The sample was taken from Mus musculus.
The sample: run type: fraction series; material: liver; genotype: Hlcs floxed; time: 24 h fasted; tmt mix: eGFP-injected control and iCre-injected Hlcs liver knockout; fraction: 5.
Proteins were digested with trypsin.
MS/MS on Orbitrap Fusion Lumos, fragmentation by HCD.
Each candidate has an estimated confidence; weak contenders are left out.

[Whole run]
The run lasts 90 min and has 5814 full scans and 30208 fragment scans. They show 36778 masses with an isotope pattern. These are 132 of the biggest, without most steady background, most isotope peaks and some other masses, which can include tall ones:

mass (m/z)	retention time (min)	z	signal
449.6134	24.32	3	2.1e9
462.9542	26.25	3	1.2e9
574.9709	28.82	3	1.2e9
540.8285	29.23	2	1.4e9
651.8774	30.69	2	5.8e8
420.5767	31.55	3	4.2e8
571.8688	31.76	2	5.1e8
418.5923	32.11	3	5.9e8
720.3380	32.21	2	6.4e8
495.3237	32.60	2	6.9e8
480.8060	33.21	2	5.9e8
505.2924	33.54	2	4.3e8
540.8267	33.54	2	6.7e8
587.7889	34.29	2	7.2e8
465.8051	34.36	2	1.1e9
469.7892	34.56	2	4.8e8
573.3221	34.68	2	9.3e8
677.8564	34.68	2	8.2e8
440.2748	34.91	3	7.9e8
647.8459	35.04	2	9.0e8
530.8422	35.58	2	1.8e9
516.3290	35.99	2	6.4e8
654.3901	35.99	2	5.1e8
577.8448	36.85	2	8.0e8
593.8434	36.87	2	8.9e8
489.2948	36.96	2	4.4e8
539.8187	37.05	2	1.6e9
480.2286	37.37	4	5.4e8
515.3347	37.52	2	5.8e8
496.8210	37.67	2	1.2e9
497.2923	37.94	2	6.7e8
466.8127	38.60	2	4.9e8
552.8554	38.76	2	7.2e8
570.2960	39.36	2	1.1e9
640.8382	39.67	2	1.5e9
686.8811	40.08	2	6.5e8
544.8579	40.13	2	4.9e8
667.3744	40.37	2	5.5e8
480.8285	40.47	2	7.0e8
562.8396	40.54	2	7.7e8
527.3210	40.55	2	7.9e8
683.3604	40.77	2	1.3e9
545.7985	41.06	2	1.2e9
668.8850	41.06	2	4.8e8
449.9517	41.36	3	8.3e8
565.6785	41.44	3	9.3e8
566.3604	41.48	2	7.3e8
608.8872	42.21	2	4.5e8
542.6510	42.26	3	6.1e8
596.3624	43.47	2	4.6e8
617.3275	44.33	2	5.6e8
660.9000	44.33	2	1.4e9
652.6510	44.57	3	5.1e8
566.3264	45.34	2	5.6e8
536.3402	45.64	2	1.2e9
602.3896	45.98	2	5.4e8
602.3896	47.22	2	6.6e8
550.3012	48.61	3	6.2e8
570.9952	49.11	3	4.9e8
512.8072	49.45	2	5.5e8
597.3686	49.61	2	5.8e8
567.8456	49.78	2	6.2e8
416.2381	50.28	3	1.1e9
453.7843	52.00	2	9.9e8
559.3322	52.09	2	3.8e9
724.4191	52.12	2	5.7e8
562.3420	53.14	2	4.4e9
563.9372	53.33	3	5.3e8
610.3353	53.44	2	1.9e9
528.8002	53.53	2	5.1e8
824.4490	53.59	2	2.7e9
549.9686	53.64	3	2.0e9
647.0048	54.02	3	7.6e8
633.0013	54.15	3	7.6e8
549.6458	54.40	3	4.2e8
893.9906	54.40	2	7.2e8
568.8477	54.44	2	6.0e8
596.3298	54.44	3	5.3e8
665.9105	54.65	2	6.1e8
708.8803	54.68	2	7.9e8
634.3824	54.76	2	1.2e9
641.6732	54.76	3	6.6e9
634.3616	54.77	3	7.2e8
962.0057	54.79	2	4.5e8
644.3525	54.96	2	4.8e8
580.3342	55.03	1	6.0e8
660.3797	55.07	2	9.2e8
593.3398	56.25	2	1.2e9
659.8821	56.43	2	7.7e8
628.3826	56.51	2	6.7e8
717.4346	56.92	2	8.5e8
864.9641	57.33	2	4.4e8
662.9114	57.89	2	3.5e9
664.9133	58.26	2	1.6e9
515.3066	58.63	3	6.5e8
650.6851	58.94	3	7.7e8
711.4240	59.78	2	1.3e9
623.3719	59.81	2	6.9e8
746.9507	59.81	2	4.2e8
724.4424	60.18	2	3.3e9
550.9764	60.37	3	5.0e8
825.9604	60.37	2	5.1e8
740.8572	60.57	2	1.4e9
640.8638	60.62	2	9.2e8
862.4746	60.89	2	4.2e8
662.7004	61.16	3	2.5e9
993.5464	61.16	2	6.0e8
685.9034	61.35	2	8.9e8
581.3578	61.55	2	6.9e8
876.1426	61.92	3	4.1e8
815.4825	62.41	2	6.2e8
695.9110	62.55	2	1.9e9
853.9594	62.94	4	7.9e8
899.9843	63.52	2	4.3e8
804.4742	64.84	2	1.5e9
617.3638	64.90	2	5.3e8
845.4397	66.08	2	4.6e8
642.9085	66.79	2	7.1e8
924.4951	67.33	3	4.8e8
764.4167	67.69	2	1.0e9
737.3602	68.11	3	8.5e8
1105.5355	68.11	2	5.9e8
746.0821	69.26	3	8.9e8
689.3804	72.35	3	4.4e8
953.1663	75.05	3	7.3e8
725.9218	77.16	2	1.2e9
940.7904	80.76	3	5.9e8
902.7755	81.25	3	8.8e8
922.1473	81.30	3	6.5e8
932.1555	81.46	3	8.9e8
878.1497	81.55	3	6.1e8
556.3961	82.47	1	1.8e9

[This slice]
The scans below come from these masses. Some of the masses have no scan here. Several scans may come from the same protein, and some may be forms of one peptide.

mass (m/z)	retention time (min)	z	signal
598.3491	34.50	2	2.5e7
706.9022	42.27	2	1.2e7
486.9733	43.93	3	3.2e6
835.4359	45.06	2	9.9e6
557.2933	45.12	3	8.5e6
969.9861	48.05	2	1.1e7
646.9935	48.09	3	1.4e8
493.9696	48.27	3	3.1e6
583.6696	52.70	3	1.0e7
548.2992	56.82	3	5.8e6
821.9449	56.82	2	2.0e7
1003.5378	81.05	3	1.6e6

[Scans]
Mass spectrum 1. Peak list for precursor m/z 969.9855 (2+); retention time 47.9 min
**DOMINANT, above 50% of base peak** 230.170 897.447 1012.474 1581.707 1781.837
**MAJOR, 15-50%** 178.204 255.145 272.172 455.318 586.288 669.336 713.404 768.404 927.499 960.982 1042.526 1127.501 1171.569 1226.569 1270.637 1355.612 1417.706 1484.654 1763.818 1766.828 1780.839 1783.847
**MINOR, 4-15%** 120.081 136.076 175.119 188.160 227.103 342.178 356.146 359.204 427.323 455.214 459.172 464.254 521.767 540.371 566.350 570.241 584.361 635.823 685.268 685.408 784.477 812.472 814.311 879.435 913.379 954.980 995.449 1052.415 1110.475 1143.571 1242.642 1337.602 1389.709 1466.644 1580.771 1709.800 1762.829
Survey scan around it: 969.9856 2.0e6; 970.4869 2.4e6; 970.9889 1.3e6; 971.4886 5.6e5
Sequence: K(tmt)PEEVDDEVFYSPR (prob. 99%)
Peak identities: 175.119 [y1] | 272.172 [y2] | 359.204 [y3] | 669.336 [y5] | 768.404 [y6] | 897.447 [y7] | 1012.474 [y8] | 1127.501 [y9] | 1226.569 [y10] | 1355.612 [y11] | 1484.654 [y12] | 1581.707 [y13] | 455.318 [b2] | 584.361 [b3] | 713.404 [b4] | 812.472 [b5] | 927.499 [b6] | 1042.526 [b7] | 521.767 [b7^2] | 1171.569 [b8] | 586.288 [b8^2] | 1270.637 [b9] | 635.823 [b9^2] | 1417.706 [b10] | 1580.771 [b11] | 255.145 [y2-17] | 342.178 [y3-17] | 879.435 [y7-18] | 995.449 [y8-17] | 1110.475 [y9-17] | 1337.602 [y11-18] | 1466.644 [y12-18] | 566.350 [b3-18] | 427.323 [a2] | 685.408 [a4] | 784.477 [a5] | 1143.571 [a8] | 1242.642 [a9] | 1389.709 [a10] | 960.982 [parent-18^2] | 227.103 [int PE] | 356.146 [int PEE] | 455.214 [int PEEV] | 459.172 [int EVDD] | 570.241 [int PEEVD] | 685.268 [int PEEVDD] | 120.081 [immonium F] | 136.076 [immonium Y] | 230.170 [whole tag]

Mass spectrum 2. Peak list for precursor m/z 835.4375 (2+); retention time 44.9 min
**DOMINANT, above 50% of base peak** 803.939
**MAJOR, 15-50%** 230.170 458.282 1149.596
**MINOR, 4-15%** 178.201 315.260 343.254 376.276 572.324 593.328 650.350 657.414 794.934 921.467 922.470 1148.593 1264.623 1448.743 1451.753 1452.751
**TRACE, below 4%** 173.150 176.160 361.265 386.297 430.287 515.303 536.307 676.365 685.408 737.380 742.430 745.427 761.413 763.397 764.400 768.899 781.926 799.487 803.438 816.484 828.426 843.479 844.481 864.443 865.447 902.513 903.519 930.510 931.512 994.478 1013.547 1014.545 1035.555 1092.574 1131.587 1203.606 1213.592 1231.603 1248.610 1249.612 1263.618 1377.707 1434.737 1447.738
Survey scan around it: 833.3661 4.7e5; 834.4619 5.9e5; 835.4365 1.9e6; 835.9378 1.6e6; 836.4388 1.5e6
Sequence: (tmt)-LN(deam)GGLGTSM(ox)GC(cam)K(tmt) (prob. 99%)
Peak identities: 376.276 [y1] | 536.307 [y2] | 593.328 [y3] | 343.254 [b1] | 458.282 [b2] | 515.303 [b3] | 572.324 [b4] | 685.408 [b5] | 742.430 [b6] | 843.479 [b7] | 930.510 [b8] | 676.365 [y4-64] | 763.397 [y5-64] | 864.443 [y6-64] | 921.467 [y7-64] | 1148.593 [y10-64] | 1263.618 [y11-64] | 1013.547 [b9-64] | 315.260 [a1] | 430.287 [a2] | 657.414 [a5] | 902.513 [a8] | 803.438 [parent-64^2] | 230.170 [whole tag] | 865.447 [y6-64 iso1] | 922.470 [y7-64 iso1] | 1014.545 [b9-64 iso1]

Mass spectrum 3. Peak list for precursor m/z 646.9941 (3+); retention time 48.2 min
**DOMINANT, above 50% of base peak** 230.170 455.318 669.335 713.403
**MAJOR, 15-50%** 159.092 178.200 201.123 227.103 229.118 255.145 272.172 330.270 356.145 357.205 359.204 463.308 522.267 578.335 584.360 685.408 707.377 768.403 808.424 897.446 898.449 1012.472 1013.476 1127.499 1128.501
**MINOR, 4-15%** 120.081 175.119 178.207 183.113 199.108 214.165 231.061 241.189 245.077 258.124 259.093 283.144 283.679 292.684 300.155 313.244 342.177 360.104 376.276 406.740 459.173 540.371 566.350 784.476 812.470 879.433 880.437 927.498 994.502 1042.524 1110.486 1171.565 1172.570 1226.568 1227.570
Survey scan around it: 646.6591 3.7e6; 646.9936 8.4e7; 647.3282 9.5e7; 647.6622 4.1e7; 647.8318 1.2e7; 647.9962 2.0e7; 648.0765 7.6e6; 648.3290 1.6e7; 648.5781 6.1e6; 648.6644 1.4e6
The same neutral mass as scan 1, in a different charge state and at about the same time. The peaks in common include that scan's y2, y3, y5, y6, y7, y8, y9 and y10.
Sequence: K(tmt)PEEVDDEVFYSPR (prob. 99%)
Peak identities: 175.119 [y1] | 272.172 [y2] | 359.204 [y3] | 522.267 [y4] | 669.335 [y5] | 768.403 [y6] | 897.446 [y7] | 1012.472 [y8] | 1127.499 [y9] | 1226.568 [y10] | 455.318 [b2] | 584.360 [b3] | 292.684 [b3^2] | 713.403 [b4] | 357.205 [b4^2] | 812.470 [b5] | 406.740 [b5^2] | 927.498 [b6] | 1042.524 [b7] | 1171.565 [b8] | 255.145 [y2-17] | 342.177 [y3-17] | 879.433 [y7-18] | 566.350 [b3-18] | 283.679 [b3-18^2] | 330.270 [a1] | 685.408 [a4] | 784.476 [a5] | 199.108 [int PE-28] | 201.123 [int EV-28] | 227.103 [int PE] | 229.118 [int EV] | 231.061 [int DD] | 245.077 [int DE] | 259.093 [int EE] | 356.145 [int PEE] | 360.104 [int DDE] | 459.173 [int EVDD] | 120.081 [immonium F] | 230.170 [whole tag] | 880.437 [y7-18 iso1] | 898.449 [y7 iso1]

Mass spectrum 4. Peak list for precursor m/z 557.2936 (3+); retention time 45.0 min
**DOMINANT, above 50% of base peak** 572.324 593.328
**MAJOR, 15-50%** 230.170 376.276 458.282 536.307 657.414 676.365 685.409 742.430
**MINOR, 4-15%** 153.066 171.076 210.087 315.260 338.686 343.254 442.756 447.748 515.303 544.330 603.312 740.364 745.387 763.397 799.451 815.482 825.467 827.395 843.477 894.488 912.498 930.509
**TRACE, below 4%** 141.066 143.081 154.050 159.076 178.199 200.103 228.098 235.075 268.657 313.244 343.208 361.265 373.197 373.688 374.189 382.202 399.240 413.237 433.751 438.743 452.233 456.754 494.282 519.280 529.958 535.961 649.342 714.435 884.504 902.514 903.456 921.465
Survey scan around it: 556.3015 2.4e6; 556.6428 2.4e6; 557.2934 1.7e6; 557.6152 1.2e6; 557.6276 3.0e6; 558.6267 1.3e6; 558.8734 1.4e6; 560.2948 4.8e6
Same neutral mass as scan 2, at another charge and at about the same time. Recurring here: scan 2's b4, b5, b6, b7, b8, y1, y2 and y3.
Sequence: (tmt)-LN(deam)GGLGTSM(ox)GC(cam)K(tmt) (prob. 99%)
Peak identities: 376.276 [y1] | 536.307 [y2] | 268.657 [y2^2] | 593.328 [y3] | 740.364 [y4] | 827.395 [y5] | 343.254 [b1] | 458.282 [b2] | 515.303 [b3] | 572.324 [b4] | 685.409 [b5] | 742.430 [b6] | 843.477 [b7] | 930.509 [b8] | 519.280 [y2-17] | 676.365 [y4-64] | 763.397 [y5-64] | 921.465 [y7-64] | 825.467 [b7-18] | 912.498 [b8-18] | 315.260 [a1] | 544.330 [a4] | 657.414 [a5] | 714.435 [a6] | 815.482 [a7] | 902.514 [a8] | 535.961 [parent-64^3] | 141.066 [int GT-18] | 159.076 [int GT] | 235.075 [int SM(ox)] | 230.170 [whole tag]

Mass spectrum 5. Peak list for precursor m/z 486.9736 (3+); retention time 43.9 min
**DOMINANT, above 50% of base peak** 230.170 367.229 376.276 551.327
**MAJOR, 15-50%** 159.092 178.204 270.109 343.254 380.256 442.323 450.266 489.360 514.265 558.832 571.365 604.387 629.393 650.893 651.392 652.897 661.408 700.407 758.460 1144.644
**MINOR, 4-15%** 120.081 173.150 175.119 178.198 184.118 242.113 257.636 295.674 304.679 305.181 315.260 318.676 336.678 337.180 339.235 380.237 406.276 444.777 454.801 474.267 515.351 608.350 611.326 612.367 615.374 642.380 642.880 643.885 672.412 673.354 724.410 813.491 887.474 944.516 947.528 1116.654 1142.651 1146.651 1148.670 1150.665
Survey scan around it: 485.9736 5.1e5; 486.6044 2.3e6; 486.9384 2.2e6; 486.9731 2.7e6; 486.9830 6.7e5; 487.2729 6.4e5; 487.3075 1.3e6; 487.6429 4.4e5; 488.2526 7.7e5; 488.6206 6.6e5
Sequence: (tmt)-IVEEINRK(tmt) (prob. 99%)
Peak identities: 376.276 [y1] | 380.256 [y4^2] | 444.777 [y5^2] | 1116.654 [y7] | 558.832 [y7^2] | 343.254 [b1] | 442.323 [b2] | 571.365 [b3] | 700.407 [b4] | 813.491 [b5] | 515.351 [y2-17] | 629.393 [y3-17] | 315.260 [a1] | 672.412 [a4] | 230.170 [whole tag]

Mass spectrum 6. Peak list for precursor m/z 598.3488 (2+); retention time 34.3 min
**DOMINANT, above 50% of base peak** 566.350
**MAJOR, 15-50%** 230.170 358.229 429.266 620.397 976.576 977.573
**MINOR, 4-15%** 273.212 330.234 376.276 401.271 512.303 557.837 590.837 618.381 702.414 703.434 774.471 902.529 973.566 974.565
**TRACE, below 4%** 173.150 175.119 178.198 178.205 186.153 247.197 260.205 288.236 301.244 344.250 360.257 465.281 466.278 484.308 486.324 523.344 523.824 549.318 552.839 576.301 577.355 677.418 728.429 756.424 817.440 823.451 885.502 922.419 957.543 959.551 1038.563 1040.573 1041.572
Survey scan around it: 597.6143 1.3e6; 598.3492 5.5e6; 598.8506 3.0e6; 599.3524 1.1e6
Sequence: none found

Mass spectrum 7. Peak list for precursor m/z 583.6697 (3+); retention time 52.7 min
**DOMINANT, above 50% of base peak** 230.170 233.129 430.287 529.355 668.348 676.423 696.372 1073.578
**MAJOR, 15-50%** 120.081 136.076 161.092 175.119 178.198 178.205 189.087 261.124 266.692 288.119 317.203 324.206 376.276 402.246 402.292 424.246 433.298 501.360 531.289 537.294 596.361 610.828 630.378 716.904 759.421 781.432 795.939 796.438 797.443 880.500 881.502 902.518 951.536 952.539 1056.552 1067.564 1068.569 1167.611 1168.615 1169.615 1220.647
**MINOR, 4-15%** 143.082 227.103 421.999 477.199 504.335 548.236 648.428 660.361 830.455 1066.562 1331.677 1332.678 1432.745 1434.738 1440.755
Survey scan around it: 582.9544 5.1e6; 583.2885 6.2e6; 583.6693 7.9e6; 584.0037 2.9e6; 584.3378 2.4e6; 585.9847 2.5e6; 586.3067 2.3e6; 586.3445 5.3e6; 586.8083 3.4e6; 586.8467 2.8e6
Sequence: (tmt)-SLVFPEAEN(deam)RK(tmt) (prob. 99%)
Peak identities: 376.276 [y1] | 266.692 [y2^2] | 324.206 [y3^2] | 424.246 [y5^2] | 1073.578 [y7] | 537.294 [y7^2] | 1220.647 [y8] | 610.828 [y8^2] | 660.361 [y9^2] | 716.904 [y10^2] | 317.203 [b1] | 430.287 [b2] | 529.355 [b3] | 676.423 [b4] | 902.518 [b6] | 630.378 [y3-17] | 759.421 [y4-17] | 830.455 [y5-17] | 1056.552 [y7-17] | 402.292 [a2] | 501.360 [a3] | 648.428 [a4] | 227.103 [int PE] | 120.081 [immonium F] | 230.170 [whole tag]

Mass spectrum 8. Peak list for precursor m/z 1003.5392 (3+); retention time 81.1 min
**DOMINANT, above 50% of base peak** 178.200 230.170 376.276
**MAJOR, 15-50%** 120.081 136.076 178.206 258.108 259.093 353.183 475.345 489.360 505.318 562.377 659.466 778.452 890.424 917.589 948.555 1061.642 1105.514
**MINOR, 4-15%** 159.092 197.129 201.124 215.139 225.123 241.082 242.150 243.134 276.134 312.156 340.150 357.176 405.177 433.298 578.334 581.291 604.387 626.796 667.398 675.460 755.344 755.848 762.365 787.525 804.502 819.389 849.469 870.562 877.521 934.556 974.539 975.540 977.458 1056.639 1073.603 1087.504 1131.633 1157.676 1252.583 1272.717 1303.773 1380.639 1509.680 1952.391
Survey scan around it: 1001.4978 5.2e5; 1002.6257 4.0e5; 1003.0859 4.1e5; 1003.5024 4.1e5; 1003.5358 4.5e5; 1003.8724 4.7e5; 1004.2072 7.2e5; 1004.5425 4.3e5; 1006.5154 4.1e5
Sequence: (tmt)-AMSQDGASQFQEVILQELELSVK(tmt) (prob. 99%)
Peak identities: 376.276 [y1] | 475.345 [y2] | 562.377 [y3] | 675.460 [y4] | 804.502 [y5] | 917.589 [y6] | 762.365 [b5] | 819.389 [b6] | 890.424 [b7] | 977.458 [b8] | 1105.514 [b9] | 1252.583 [b10] | 1380.639 [b11] | 1509.680 [b12] | 1087.504 [b9-18] | 357.176 [int QEV] | 405.177 [int FQE] | 120.081 [immonium F] | 230.170 [whole tag]

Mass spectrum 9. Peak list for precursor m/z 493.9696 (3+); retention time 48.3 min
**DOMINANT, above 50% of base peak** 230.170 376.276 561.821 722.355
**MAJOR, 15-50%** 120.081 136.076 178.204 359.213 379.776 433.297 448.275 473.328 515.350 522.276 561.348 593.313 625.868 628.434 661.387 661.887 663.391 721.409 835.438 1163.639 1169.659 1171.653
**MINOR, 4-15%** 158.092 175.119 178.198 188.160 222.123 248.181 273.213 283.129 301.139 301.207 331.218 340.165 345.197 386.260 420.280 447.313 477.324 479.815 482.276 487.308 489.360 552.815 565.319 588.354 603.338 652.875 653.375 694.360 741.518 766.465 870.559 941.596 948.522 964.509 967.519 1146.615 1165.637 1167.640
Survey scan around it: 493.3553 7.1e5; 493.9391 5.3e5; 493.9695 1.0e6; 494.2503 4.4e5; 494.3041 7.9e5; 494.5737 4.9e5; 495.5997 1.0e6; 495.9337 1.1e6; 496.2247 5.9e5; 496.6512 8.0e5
Sequence: (tmt)-EYAEIIRK(tmt) (prob. 99%)
Peak identities: 376.276 [y1] | 379.776 [y4^2] | 479.815 [y6^2] | 561.348 [y7^2] | 359.213 [b1] | 522.276 [b2] | 593.313 [b3] | 722.355 [b4] | 835.438 [b5] | 948.522 [b6] | 552.815 [b7^2] | 515.350 [y2-17] | 628.434 [y3-17] | 741.518 [y4-17] | 870.559 [y5-17] | 941.596 [y6-17] | 331.218 [a1] | 565.319 [a3] | 694.360 [a4] | 136.076 [immonium Y] | 230.170 [whole tag]

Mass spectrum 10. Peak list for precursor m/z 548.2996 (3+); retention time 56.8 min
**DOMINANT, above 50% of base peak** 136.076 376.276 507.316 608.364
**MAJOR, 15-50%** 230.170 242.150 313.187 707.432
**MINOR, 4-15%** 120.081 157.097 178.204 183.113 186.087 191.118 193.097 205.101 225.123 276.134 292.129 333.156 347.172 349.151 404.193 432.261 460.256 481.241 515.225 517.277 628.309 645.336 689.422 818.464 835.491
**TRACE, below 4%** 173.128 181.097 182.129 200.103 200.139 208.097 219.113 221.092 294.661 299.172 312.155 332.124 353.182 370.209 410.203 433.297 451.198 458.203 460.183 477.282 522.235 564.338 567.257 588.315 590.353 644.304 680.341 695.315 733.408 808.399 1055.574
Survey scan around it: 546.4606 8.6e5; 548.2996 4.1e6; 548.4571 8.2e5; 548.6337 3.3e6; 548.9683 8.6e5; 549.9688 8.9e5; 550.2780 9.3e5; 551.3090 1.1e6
Sequence: LQAFQGYQVTMK(tmt) (prob. 99%)
Peak identities: 376.276 [y1] | 507.316 [y2] | 608.364 [y3] | 707.432 [y4] | 835.491 [y5] | 1055.574 [y7] | 242.150 [b2] | 313.187 [b3] | 460.256 [b4] | 588.315 [b5] | 645.336 [b6] | 808.399 [b7] | 590.353 [y3-18] | 689.422 [y4-18] | 818.464 [y5-17] | 225.123 [b2-17] | 628.309 [b6-17] | 432.261 [a4] | 186.087 [int QG] | 191.118 [int AF-28] | 193.097 [int GY-28] | 200.103 [int QA] | 219.113 [int AF] | 221.092 [int GY] | 276.134 [int FQ] | 292.129 [int YQ] | 333.156 [int FQG] | 347.172 [int QAF] | 349.151 [int QGY] | 404.193 [int AFQG] | 120.081 [immonium F] | 136.076 [immonium Y] | 230.170 [whole tag]

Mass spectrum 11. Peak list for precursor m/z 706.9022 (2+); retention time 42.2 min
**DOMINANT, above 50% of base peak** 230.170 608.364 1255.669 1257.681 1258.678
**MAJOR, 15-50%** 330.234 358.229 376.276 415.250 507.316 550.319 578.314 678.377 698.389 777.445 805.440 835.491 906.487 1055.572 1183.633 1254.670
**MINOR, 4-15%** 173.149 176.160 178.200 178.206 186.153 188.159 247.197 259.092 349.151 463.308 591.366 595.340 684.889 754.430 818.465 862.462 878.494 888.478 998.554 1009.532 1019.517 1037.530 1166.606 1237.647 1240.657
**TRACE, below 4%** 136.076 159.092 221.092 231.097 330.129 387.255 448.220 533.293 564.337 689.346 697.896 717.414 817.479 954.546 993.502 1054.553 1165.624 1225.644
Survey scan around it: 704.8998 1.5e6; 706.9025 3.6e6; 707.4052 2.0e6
Compared with scan 10, the neutral mass is about 230.09 Da lighter. The peaks in common include scan 10's y1, y2, y3, y5 and y7. Shifted by that mass: scan 10's b5 to 358.229 (b1 here), b6 to 415.250 (b2 here), b7 to 578.314 (b3 here).
Sequence: (tmt)-QGYQVTMK(tmt) (prob. 99%)
Peak identities: 376.276 [y1] | 507.316 [y2] | 608.364 [y3] | 835.491 [y5] | 998.554 [y6] | 1055.572 [y7] | 358.229 [b1] | 415.250 [b2] | 578.314 [b3] | 805.440 [b5] | 906.487 [b6] | 1037.530 [b7] | 817.479 [y5-18] | 818.465 [y5-17] | 689.346 [b4-17] | 888.478 [b6-18] | 1019.517 [b7-18] | 330.234 [a1] | 387.255 [a2] | 550.319 [a3] | 777.445 [a5] | 878.494 [a6] | 1009.532 [a7] | 697.896 [parent-18^2] | 698.389 [parent-17^2] | 221.092 [int GY] | 349.151 [int GYQ] | 448.220 [int GYQV] | 136.076 [immonium Y] | 230.170 [whole tag]

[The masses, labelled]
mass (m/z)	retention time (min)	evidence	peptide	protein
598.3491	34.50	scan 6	unknown	-
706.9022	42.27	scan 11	(tmt)-QGYQVTMK(tmt)	Otc
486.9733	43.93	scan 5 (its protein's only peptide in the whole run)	(tmt)-IVEEINRK(tmt)	Fermt3 (rests on one peptide)
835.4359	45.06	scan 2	(tmt)-LN(deam)GGLGTSM(ox)GC(cam)K(tmt)	Ugp2
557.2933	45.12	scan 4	(tmt)-LN(deam)GGLGTSM(ox)GC(cam)K(tmt)	Ugp2
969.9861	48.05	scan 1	K(tmt)PEEVDDEVFYSPR	Otc
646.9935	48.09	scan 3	K(tmt)PEEVDDEVFYSPR	Otc
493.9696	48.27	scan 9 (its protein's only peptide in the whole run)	(tmt)-EYAEIIRK(tmt)	Ube2r2 (rests on one peptide)
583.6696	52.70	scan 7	(tmt)-SLVFPEAEN(deam)RK(tmt)	Otc
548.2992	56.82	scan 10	LQAFQGYQVTMK(tmt)	Otc
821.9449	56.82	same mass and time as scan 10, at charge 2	LQAFQGYQVTMK(tmt)	Otc
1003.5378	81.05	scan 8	(tmt)-AMSQDGASQFQEVILQELELSVK(tmt)	Ugp2

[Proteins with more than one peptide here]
- Scans 1, 3, 7, 10 and 11: 4 peptides of Ornithine transcarbamylase, mitochondrial (Otc, P11725). These scans cover residues 278-289 and 307-331 of its 354 residues.
- Scans 2, 4 and 8: 2 peptides of UTP--glucose-1-phosphate uridylyltransferase (Ugp2, Q91ZJ5). These scans cover residues 11-33 and 113-124 of its 508 residues.